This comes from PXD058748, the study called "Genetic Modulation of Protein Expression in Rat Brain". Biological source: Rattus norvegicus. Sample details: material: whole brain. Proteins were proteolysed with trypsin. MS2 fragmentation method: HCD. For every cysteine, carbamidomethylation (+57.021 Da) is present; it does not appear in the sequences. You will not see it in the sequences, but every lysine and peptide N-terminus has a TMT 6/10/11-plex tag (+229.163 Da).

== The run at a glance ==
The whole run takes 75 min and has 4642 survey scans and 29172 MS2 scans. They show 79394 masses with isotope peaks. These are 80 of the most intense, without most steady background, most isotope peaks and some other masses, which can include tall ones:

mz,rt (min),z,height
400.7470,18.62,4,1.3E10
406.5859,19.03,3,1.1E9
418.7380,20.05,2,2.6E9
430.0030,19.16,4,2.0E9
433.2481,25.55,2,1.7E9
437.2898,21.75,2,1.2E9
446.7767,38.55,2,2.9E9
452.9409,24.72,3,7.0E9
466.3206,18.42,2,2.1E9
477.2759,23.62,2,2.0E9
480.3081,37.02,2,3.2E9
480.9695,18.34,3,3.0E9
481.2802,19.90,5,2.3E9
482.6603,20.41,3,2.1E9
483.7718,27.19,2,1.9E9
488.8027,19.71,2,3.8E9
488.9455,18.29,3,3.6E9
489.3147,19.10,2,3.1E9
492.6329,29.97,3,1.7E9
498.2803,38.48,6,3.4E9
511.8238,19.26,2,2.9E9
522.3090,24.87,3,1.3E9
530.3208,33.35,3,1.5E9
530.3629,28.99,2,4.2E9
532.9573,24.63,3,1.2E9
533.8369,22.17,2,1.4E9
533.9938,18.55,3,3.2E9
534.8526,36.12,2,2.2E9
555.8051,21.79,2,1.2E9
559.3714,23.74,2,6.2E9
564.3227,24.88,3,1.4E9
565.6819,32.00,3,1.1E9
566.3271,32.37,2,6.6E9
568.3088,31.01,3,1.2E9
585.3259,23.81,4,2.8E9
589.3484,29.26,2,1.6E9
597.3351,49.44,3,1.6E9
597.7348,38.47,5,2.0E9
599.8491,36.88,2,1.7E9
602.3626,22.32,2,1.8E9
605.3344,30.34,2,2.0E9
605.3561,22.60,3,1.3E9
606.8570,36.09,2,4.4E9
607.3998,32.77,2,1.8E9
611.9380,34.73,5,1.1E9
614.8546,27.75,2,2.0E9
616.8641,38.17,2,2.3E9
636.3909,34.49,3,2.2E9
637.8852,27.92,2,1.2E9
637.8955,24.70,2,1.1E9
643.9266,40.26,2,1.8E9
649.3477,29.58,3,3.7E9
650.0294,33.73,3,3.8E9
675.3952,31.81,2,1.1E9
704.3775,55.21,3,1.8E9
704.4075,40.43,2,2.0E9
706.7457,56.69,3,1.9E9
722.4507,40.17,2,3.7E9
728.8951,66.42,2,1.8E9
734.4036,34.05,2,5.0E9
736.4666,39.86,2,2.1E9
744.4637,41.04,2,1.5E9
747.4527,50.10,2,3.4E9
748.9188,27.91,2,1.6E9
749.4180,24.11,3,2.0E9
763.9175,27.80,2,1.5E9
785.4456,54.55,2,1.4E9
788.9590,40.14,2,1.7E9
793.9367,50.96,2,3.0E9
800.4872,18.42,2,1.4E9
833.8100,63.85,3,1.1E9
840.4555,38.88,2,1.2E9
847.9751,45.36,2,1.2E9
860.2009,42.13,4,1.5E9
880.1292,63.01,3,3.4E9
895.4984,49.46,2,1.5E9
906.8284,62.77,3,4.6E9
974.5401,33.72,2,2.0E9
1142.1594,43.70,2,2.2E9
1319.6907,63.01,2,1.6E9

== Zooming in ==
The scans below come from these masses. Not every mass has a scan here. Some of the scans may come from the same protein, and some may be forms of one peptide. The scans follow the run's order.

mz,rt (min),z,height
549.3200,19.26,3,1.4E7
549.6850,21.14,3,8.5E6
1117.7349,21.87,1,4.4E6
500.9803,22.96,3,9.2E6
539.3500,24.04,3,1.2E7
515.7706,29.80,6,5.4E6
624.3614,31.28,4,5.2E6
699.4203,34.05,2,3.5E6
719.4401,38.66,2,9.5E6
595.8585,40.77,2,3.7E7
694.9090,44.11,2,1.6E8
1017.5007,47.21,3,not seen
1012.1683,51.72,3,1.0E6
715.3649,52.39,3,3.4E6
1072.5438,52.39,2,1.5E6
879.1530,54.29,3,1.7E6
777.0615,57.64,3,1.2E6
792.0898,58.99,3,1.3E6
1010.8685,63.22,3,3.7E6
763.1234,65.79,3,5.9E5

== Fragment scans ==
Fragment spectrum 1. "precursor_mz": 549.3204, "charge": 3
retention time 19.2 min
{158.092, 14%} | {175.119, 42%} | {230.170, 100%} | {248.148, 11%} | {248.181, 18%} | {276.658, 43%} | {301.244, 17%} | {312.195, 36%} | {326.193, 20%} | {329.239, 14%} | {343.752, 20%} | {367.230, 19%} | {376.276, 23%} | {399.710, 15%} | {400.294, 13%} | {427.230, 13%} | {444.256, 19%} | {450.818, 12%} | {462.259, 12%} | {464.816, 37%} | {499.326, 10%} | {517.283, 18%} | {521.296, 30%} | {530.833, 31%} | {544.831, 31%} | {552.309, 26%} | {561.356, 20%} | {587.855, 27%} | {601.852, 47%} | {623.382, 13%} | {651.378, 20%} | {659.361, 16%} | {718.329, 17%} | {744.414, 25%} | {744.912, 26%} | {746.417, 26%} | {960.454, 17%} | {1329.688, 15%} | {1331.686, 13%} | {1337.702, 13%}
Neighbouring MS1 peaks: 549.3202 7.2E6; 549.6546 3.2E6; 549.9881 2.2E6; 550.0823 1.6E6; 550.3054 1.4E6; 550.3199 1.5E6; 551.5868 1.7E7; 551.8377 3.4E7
Likeliest peptide: VKLECNPTAR (prob. 99%)
Source protein: Rap1 GTPase-activating protein (Rap1gap, A0A8I5ZN32)
Marked peaks: intact tag at 230.170, b6²⁺ at 601.852, y1 at 175.119, b4²⁺ at 464.816, b5²⁺ at 544.831, b2²⁺ at 343.752, y4 at 444.256, a1 at 301.244, y6 at 718.329, y8 at 960.454, y9²⁺ at 659.361, b1 at 329.239, y1-NH3 at 158.092, y4-NH3 at 427.230, b3²⁺ at 400.294

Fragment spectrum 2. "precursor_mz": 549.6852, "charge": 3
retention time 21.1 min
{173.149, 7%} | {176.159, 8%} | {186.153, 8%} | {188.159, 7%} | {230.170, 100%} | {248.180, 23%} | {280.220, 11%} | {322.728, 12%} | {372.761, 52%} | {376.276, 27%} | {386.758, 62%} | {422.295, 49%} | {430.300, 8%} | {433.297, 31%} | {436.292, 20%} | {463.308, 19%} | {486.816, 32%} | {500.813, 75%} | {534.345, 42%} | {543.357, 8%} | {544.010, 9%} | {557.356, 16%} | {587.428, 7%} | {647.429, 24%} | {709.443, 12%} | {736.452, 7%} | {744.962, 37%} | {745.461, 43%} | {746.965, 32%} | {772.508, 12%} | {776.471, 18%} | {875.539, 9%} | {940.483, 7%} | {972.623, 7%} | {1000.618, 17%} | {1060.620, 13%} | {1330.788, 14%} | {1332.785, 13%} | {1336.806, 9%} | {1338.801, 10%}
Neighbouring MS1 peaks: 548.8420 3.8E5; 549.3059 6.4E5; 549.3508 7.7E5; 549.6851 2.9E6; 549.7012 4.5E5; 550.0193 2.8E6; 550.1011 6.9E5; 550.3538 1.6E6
Likeliest peptide: KGQVELTGK (prob. 99%)
Source protein: Alkyldihydroxyacetonephosphate synthase, peroxisomal (Agps, Q9EQR2)
Marked peaks: intact tag at 230.170, b5²⁺ at 500.813, b3²⁺ at 386.758, y3 at 534.345, y2 at 433.297, y1 at 376.276, y4 at 647.429, b4²⁺ at 436.292, y5 at 776.471, b5 at 1000.618, b6²⁺ at 557.356, y8 at 1060.620, b2²⁺ at 322.728, b3 at 772.508, y6 at 875.539, prec-NH3³⁺ at 544.010, b1 at 587.428, a5 at 972.623

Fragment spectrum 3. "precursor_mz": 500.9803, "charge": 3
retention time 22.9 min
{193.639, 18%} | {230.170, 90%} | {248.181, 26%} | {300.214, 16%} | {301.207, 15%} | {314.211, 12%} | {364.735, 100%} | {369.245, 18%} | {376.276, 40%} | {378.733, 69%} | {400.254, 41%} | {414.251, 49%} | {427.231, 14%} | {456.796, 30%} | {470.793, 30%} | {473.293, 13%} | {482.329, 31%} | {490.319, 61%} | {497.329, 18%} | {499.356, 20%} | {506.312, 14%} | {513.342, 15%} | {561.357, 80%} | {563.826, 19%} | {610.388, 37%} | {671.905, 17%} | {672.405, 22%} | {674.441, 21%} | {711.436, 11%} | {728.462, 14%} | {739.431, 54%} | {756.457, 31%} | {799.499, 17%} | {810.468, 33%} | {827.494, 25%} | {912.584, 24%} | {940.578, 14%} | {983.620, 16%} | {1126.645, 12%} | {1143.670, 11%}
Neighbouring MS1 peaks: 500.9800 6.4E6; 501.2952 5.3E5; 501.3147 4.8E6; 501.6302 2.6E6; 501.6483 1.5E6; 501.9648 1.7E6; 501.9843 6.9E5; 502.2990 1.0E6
Likeliest peptide: RLQEALANK (prob. 99%)
Source protein: Golgin A3 (Golga3, D3ZLD5)
Marked peaks: intact tag at 230.170, y3 at 561.357, b4²⁺ at 378.733, y2 at 490.319, b4-NH3 at 739.431, b5²⁺ at 414.251, y1 at 376.276, b3-NH3 at 610.388, b5-NH3 at 810.468, b4 at 756.457, b2-NH3 at 482.329, b6²⁺ at 470.793, b5 at 827.494, a6 at 912.584, y4 at 674.441, b2 at 499.356, b1²⁺ at 193.639, a5 at 799.499, a4 at 728.462, b6 at 940.578, b7²⁺ at 506.312, y2-NH3 at 473.293, b3²⁺ at 314.211

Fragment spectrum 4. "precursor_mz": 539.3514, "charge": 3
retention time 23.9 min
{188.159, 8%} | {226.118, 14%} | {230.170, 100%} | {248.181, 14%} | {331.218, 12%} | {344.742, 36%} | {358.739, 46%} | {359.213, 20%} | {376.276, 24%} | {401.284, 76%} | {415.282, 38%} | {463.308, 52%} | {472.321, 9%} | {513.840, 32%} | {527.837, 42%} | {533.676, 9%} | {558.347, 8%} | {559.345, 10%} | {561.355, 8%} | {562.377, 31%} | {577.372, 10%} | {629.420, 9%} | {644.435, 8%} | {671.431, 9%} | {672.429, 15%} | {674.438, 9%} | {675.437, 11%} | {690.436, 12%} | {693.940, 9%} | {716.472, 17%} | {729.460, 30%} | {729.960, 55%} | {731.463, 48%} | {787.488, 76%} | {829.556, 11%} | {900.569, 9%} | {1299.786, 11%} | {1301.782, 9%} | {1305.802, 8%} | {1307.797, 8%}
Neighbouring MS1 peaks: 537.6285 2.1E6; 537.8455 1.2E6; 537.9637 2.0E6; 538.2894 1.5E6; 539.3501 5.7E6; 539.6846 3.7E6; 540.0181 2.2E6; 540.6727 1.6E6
Likeliest peptide: EKLPQVSK (prob. 99%)
Source protein: Actin-like protein 6B (Actl6b, P86173)
Marked peaks: intact tag at 230.170, y5 at 787.488, y2 at 463.308, b2²⁺ at 358.739, b5²⁺ at 527.837, b3²⁺ at 415.282, y3 at 562.377, y1 at 376.276, b1 at 359.213, b2 at 716.472, y4-H2O at 672.429, PQ internal at 226.118, y4 at 690.436, a1 at 331.218, b3 at 829.556, b6²⁺ at 577.372, y7²⁺ at 629.420, prec-NH3³⁺ at 533.676, y6 at 900.569

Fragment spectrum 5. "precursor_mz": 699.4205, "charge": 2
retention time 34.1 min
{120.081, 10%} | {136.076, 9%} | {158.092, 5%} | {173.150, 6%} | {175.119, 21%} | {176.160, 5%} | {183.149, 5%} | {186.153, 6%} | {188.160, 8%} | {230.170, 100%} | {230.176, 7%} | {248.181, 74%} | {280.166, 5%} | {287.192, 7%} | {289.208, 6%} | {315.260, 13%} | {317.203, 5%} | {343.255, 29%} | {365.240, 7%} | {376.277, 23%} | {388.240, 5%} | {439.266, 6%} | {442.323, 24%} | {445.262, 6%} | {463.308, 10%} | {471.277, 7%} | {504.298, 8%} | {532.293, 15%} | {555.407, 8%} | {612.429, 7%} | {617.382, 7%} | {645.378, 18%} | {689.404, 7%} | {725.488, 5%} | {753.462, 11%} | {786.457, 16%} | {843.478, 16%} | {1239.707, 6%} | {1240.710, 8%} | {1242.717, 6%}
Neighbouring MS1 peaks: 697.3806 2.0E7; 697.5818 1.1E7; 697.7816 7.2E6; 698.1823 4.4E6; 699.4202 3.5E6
Likeliest peptide: SAGSIPLSPLAR (prob. 99%)
Source protein: non-specific serine/threonine protein kinase (Mast4, A0ABK0M1X8)
Marked peaks: intact tag at 230.170, y1 at 175.119, b5 at 645.378, b4 at 532.293, y7 at 753.462, a4 at 504.298, a5 at 617.382, b3 at 445.262, a1 at 289.208, y4-NH3 at 439.266, y1-NH3 at 158.092, b1 at 317.203, b2 at 388.240

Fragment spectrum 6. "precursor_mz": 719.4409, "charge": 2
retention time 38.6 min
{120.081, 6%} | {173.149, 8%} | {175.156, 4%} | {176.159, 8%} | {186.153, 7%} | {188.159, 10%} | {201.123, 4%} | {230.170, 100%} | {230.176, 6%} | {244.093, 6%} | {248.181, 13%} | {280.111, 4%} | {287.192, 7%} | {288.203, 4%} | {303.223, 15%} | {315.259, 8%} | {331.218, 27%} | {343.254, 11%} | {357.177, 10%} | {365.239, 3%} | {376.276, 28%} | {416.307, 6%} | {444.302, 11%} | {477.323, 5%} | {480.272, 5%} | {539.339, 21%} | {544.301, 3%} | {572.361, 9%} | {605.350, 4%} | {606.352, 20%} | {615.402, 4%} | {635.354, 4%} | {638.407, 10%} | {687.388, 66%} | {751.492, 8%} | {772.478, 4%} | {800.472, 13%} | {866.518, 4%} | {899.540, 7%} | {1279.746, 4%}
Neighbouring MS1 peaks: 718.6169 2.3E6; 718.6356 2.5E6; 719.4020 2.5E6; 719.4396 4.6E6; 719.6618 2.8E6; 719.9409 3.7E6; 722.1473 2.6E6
Likeliest peptide: TLQDIVYK (prob. 99%)
Source protein: Polycomb group RING finger protein 2 (Pcgf2, A6HIL7)
Marked peaks: intact tag at 230.170, b4 at 687.388, y1 at 376.276, b1 at 331.218, y2 at 539.339, a1 at 303.223, b5 at 800.472, b2 at 444.302, y3 at 638.407, LQD internal at 357.177, b3 at 572.361, y4 at 751.492, b6 at 899.540, QD internal at 244.093, a2 at 416.307, a5 at 772.478, y5 at 866.518

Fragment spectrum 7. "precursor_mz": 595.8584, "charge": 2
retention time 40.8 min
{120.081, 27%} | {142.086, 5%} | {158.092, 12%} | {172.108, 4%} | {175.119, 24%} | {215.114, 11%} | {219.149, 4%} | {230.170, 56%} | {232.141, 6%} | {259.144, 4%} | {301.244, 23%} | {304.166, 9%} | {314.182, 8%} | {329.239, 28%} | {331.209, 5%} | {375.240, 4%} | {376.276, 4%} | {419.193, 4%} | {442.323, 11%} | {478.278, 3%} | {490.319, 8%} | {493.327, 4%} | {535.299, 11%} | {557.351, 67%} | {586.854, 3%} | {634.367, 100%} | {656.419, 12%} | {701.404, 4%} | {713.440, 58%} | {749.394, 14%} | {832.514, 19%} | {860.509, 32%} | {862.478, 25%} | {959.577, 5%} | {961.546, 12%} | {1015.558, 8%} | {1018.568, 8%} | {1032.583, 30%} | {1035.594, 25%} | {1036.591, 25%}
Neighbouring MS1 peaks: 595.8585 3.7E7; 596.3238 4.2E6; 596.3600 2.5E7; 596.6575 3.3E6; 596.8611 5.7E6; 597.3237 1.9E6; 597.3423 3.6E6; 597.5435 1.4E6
Likeliest peptide: VLDVGFVGR (prob. 99%)
Source protein: Uncharacterized protein RGD1309188_predicted (Timm29, A6JNT6)
Marked peaks: y6 at 634.367, b3 at 557.351, b5 at 713.440, intact tag at 230.170, b6 at 860.509, b1 at 329.239, imm. F at 120.081, y8 at 862.478, y1 at 175.119, a1 at 301.244, a6 at 832.514, y7 at 749.394, y1-NH3 at 158.092, b4 at 656.419, y5 at 535.299, y2-NH3 at 215.114, b2 at 442.323, VGF internal at 304.166, y3-NH3 at 314.182, y2 at 232.141, b7 at 959.577, y3 at 331.209, DVGF internal at 419.193, y4 at 478.278, prec-H2O²⁺ at 586.854

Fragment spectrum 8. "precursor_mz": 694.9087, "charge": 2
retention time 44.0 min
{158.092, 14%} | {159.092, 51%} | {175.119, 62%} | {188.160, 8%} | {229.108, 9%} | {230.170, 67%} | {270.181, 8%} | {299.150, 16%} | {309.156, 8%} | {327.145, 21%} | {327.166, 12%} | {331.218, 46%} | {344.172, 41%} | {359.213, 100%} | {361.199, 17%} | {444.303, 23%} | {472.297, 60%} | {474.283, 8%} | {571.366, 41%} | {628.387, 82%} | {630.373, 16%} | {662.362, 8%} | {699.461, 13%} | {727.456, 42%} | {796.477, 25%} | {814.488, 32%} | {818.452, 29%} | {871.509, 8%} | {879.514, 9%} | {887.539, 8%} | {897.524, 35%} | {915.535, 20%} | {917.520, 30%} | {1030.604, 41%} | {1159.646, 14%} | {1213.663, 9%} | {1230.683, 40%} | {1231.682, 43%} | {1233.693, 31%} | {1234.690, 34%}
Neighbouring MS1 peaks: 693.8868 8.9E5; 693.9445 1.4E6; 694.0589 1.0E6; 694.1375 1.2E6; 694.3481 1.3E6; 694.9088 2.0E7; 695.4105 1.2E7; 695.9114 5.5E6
Likeliest peptide: EIVGVSTIWR (prob. 99%)
Source protein: Acyl-CoA thioesterase 9 (Acot9, F7ETS0)
Marked peaks: b1 at 359.213, b4 at 628.387, intact tag at 230.170, y1 at 175.119, b2 at 472.297, imm. W at 159.092, a1 at 331.218, b5 at 727.456, y2-NH3 at 344.172, y9 at 1030.604, b3 at 571.366, b7-H2O at 897.524, b6 at 814.488, y8 at 917.520, y7 at 818.452, b6-H2O at 796.477, a2 at 444.303, b7 at 915.535, y2 at 361.199, y1-NH3 at 158.092, a5 at 699.461, y5 at 662.362, y3 at 474.283, a7 at 887.539, IVG internal at 270.181

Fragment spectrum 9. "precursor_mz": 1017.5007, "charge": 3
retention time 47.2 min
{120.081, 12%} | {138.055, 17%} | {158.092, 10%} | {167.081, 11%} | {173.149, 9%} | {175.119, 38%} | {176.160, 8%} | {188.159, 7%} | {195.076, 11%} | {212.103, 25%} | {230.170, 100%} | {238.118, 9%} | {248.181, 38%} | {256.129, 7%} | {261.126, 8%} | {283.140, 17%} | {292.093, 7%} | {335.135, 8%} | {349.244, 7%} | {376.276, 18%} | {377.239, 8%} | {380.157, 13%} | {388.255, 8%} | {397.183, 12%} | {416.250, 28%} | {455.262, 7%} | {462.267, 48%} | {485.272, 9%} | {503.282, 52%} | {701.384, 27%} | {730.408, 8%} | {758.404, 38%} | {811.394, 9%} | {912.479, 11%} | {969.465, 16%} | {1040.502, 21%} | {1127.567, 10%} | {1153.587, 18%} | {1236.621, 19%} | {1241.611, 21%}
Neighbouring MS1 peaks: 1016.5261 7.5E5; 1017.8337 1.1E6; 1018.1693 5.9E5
Likeliest peptide: WSPTGPGTNNPNANLM(ox)LASASFDSTVR (prob. 99%)
Source protein: F-box-like/WD repeat-containing protein TBL1XR1 (Tbl1xr1, A6IHE1)
Marked peaks: intact tag at 230.170, b2 at 503.282, y4 at 462.267, y1 at 175.119, b5 at 758.404, b1 at 416.250, b4 at 701.384, NP internal at 212.103, y10 at 1040.502, b10 at 1241.611, y12-CH4SO at 1236.621, y11 at 1153.587, PNA internal at 283.140, y9 at 969.465, imm. F at 120.081, NPNA internal at 397.183, b7 at 912.479, b9 at 1127.567, y1-NH3 at 158.092, PTG-H2O internal at 238.118, y7 at 811.394, b2-H2O at 485.272, a5 at 730.408, a1 at 388.255, LM(ox) internal at 261.126, PTG internal at 256.129

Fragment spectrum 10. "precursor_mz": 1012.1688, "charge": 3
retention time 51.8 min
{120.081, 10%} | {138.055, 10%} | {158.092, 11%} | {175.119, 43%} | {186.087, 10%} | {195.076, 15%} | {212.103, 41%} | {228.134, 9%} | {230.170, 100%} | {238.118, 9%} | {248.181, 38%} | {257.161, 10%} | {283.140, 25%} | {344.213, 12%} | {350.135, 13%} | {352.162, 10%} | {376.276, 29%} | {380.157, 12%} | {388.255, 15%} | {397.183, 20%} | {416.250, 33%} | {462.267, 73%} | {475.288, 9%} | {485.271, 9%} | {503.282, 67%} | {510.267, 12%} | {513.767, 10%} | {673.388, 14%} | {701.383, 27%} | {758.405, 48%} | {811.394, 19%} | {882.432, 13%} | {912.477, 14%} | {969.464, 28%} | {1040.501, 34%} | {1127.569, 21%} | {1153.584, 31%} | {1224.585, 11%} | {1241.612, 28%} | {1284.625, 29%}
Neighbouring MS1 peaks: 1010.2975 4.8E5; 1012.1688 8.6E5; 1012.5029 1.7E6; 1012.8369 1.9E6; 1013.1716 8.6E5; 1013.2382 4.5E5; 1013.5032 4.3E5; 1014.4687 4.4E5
Against scan 9, this peptide measures about 16.00 Da lighter. The peaks in common include scan 9's b9, b10, y1, y4, y7, y9, y10 and y11.
Likeliest peptide: WSPTGPGTNNPNANLMLASASFDSTVR (prob. 99%)
Source protein: F-box-like/WD repeat-containing protein TBL1XR1 (Tbl1xr1, A6IHE1)
Marked peaks: intact tag at 230.170, y4 at 462.267, b2 at 503.282, b5 at 758.405, y1 at 175.119, NP internal at 212.103, y10 at 1040.501, b1 at 416.250, y11 at 1153.584, y12 at 1284.625, b10 at 1241.612, y9 at 969.464, b4 at 701.383, PNA internal at 283.140, b9 at 1127.569, NPNA internal at 397.183, y7 at 811.394, a1 at 388.255, a4 at 673.388, b7 at 912.477, SFD internal at 350.135, y8 at 882.432, PNANL internal at 510.267, y1-NH3 at 158.092, b10-NH3 at 1224.585, NA internal at 186.087, y2-NH3 at 257.161, imm. F at 120.081, b2-H2O at 485.271, a2 at 475.288, NL internal at 228.134

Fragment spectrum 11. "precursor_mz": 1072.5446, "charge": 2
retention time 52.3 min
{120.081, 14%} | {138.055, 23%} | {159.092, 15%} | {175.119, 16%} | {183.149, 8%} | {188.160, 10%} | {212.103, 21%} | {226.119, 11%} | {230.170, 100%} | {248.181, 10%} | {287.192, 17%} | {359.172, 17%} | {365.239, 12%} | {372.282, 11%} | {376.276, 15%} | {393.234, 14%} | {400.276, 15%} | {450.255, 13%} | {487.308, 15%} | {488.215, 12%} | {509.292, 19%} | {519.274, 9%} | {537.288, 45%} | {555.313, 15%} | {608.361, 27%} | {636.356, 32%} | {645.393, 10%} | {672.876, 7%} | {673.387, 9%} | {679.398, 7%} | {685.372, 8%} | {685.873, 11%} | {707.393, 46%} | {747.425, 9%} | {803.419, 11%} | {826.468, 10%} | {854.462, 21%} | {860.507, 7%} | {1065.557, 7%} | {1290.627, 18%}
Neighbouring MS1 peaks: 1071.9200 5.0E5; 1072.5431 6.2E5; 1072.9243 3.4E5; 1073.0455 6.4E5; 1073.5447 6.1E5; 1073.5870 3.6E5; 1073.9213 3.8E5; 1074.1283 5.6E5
Likeliest peptide: YGSVAFPNFEQGVACLR (prob. 99%)
Source protein: Alkyldihydroxyacetonephosphate synthase, peroxisomal (Agps, Q9EQR2)
Marked peaks: intact tag at 230.170, b5 at 707.393, b3 at 537.288, b4 at 636.356, a4 at 608.361, b6 at 854.462, a3 at 509.292, y11 at 1290.627, FPN internal at 359.172, y1 at 175.119, b1 at 393.234, imm. F at 120.081, b2 at 450.255, PNFE internal at 488.215, a1 at 365.239, y7 at 803.419, a6 at 826.468, y4 at 519.274, b8 at 1065.557, a5 at 679.398

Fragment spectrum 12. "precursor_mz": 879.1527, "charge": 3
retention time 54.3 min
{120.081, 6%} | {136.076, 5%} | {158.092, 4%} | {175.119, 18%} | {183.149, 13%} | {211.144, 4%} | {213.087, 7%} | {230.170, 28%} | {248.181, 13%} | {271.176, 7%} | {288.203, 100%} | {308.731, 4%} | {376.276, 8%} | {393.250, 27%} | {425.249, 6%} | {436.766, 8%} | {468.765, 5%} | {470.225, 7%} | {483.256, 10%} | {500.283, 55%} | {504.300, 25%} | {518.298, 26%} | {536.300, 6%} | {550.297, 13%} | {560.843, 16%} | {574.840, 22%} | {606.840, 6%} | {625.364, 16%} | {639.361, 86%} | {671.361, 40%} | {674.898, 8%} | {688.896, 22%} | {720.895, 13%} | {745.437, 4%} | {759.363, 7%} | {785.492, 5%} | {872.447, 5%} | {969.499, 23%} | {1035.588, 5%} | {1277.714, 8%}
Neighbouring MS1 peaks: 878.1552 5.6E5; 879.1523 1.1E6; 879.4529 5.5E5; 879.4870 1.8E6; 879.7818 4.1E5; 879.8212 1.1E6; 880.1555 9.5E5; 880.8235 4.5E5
Likeliest peptide: M(ox)KDSYIEVLLPLGSDPDLR (prob. 99%)
Source protein: Acyl-CoA thioesterase 9 (Acot9, F7ETS0)
Marked peaks: y2 at 288.203, y12-NH3²⁺ at 639.361, y4 at 500.283, b7²⁺ at 671.361, intact tag at 230.170, y9 at 969.499, y1 at 175.119, b8²⁺ at 720.895, LP-CO internal at 183.149, b5²⁺ at 550.297, y4-NH3 at 483.256, y12-NH3 at 1277.714, DP internal at 213.087, y7 at 759.363, PLGSD internal at 470.225, y2-NH3 at 271.176, b6²⁺ at 606.840, b3²⁺ at 425.249, y8 at 872.447, b3-CH4SO at 785.492, b4²⁺ at 468.765, imm. Y at 136.076, b5-CH4SO at 1035.588, LP internal at 211.144, y1-NH3 at 158.092

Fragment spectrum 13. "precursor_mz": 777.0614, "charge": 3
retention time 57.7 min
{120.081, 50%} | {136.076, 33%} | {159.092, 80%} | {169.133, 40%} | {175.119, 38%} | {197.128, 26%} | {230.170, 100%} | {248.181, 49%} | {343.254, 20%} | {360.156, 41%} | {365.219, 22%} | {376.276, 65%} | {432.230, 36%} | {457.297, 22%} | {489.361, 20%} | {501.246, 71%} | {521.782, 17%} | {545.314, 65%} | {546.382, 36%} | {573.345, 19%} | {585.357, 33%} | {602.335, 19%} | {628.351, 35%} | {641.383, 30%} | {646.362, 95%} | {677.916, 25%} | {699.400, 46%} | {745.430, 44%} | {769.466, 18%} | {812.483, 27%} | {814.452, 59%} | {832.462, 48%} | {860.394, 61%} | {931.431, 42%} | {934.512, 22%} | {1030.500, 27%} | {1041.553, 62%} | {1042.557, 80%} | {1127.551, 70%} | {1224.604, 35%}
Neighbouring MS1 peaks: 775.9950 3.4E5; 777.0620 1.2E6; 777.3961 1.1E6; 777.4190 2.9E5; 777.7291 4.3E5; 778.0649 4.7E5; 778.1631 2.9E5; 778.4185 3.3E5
Likeliest peptide: DSLTVSWSPPVAPFDYYR (prob. 99%)
Source protein: a variant or close relative of Tenascin-R (Tnr, Q05546)
Marked peaks: intact tag at 230.170, b4 at 646.362, imm. W at 159.092, y3 at 501.246, y9 at 1127.551, b3 at 545.314, y6 at 860.394, b6-H2O at 814.452, imm. F at 120.081, b6 at 832.462, b5 at 745.430, y7 at 931.431, PFD internal at 360.156, PV-CO internal at 169.133, y1 at 175.119, b2 at 432.230, b4-H2O at 628.351, y10 at 1224.604, imm. Y at 136.076, y8 at 1030.500, PV internal at 197.128, PPVA internal at 365.219

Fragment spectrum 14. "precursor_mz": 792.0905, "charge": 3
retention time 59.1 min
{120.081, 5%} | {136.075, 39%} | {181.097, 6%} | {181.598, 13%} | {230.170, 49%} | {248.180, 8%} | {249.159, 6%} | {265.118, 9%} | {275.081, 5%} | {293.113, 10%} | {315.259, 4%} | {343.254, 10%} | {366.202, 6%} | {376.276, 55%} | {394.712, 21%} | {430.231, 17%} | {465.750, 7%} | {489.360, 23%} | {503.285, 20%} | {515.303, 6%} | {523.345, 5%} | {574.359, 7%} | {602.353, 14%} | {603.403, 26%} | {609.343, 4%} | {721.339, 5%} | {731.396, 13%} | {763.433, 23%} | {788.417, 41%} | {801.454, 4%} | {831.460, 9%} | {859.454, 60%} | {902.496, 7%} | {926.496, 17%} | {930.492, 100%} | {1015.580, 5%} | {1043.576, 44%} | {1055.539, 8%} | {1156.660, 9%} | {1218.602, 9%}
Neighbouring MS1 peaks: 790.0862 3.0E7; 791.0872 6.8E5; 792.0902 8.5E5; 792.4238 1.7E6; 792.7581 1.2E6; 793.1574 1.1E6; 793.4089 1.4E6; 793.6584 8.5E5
Likeliest peptide: LCVEGAALIYEYCNLK (prob. 99%)
Source protein: L-2-hydroxyglutarate dehydrogenase, mitochondrial (L2hgdh, D3ZVS2)
Marked peaks: b7 at 930.492, b6 at 859.454, y1 at 376.276, intact tag at 230.170, b8 at 1043.576, b5 at 788.417, imm. Y at 136.075, y3 at 603.403, y2 at 489.360, y4 at 763.433, b2 at 503.285, y5 at 926.496, b3 at 602.353, b4 at 731.396, b1 at 343.254, YE internal at 293.113, a6 at 831.460, b9 at 1156.660, YE-CO internal at 265.118, y7 at 1218.602, y6 at 1055.539, a7 at 902.496, a3 at 574.359, a8 at 1015.580, CN internal at 275.081, a1 at 315.259

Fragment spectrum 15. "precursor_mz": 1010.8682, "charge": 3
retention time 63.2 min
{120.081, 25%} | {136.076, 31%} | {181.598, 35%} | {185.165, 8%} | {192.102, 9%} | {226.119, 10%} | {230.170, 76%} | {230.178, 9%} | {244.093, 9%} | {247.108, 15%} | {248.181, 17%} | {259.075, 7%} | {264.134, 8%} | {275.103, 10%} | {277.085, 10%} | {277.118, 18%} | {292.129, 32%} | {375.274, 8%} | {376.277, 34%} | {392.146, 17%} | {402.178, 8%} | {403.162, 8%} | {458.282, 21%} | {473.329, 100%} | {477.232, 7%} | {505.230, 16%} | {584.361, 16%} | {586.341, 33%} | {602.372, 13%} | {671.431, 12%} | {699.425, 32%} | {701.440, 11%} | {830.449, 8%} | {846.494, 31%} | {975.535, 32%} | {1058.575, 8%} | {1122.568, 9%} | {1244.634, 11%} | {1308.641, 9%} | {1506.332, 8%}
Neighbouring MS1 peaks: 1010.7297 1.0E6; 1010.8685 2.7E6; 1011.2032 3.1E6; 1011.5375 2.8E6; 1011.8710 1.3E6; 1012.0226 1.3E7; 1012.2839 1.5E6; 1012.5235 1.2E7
Likeliest peptide: LDQLFEM(ox)ADQYQYQVVLVEPK (prob. 99%)
Source protein: 2',3'-cyclic-nucleotide 3'-phosphodiesterase (Cnp, P13233)
Marked peaks: y2 at 473.329, intact tag at 230.170, y1 at 376.277, b3 at 586.341, b6 at 975.535, QY internal at 292.129, b4 at 699.425, imm. Y at 136.076, b5 at 846.494, imm. F at 120.081, b2 at 458.282, FE internal at 277.118, y3-H2O at 584.361, y3 at 602.372, a4 at 671.431, y4 at 701.440, b9-CH4SO at 1244.634, EM(ox) internal at 277.085, b7 at 1122.568, b9 at 1308.641, DQ internal at 244.093, QY-CO internal at 264.134, b7-CH4SO at 1058.575, EM(ox)-H2O internal at 259.075

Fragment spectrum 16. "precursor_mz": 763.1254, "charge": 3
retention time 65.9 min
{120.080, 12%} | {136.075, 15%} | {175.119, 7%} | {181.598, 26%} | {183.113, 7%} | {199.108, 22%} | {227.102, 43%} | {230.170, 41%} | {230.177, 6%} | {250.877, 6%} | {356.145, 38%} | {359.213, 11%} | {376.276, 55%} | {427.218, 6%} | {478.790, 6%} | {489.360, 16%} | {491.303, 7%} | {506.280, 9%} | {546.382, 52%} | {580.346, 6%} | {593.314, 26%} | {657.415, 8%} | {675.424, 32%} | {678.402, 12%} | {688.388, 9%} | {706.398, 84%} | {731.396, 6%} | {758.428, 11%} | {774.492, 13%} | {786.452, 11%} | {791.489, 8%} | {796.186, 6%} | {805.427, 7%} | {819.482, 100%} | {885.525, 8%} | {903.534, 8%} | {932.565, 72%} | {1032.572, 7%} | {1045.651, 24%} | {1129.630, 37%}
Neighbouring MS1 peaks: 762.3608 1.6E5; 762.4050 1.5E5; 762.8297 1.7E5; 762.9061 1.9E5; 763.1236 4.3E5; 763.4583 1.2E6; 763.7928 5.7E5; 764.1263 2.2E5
Likeliest peptide: EFSLLLLLPEEVEGLK (prob. 99%)
Source protein: Serpin B10 (Serpinb10, Q8K3K4)
Marked peaks: b5 at 819.482, b4 at 706.398, b6 at 932.565, y1 at 376.276, y3 at 546.382, PE internal at 227.102, intact tag at 230.170, PEE internal at 356.145, y8 at 1129.630, y4 at 675.424, b3 at 593.314, b7 at 1045.651, PE-CO internal at 199.108, y2 at 489.360, y5 at 774.492, imm. F at 120.080, y10²⁺ at 678.402, b1 at 359.213, b2 at 506.280, b4-H2O at 688.388, y12²⁺ at 791.489, y4-H2O at 657.415, y6 at 903.534, y6-H2O at 885.525, y7 at 1032.572

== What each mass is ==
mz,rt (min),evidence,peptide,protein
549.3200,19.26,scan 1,VKLECNPTAR,Rap1gap
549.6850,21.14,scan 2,KGQVELTGK,Agps
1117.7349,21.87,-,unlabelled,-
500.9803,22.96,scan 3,RLQEALANK,Golga3
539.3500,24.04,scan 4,EKLPQVSK,Actl6b
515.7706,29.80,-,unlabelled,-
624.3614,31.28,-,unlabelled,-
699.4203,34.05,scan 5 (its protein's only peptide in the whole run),SAGSIPLSPLAR,Mast4 (rests on one peptide)
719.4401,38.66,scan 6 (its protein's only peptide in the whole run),TLQDIVYK,Pcgf2 (rests on one peptide)
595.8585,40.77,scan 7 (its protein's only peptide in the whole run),VLDVGFVGR,Timm29 (rests on one peptide)
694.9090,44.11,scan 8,EIVGVSTIWR,Acot9
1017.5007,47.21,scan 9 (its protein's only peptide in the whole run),WSPTGPGTNNPNANLM(ox)LASASFDSTVR,Tbl1xr1 (rests on one peptide)
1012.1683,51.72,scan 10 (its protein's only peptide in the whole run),WSPTGPGTNNPNANLMLASASFDSTVR,Tbl1xr1 (rests on one peptide)
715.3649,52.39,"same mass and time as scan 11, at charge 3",YGSVAFPNFEQGVACLR,Agps
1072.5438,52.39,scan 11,YGSVAFPNFEQGVACLR,Agps
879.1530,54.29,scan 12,M(ox)KDSYIEVLLPLGSDPDLR,Acot9
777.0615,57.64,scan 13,DSLTVSWSPPVAPFDYYR,a variant or close relative of Tnr
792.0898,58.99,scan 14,LCVEGAALIYEYCNLK,L2hgdh
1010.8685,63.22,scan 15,LDQLFEM(ox)ADQYQYQVVLVEPK,Cnp
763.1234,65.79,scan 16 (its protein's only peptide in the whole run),EFSLLLLLPEEVEGLK,Serpinb10 (rests on one peptide)

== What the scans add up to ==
- Scans 2 and 11: 2 peptides of Alkyldihydroxyacetonephosphate synthase, peroxisomal (Agps, Q9EQR2). These scans cover residues 94-102 and 376-392 of its 644 residues.
- Scans 8 and 12: 2 peptides of Acyl-CoA thioesterase 9 (Acot9, F7ETS0). These scans cover residues 45-54 and 82-100 of its 445 residues.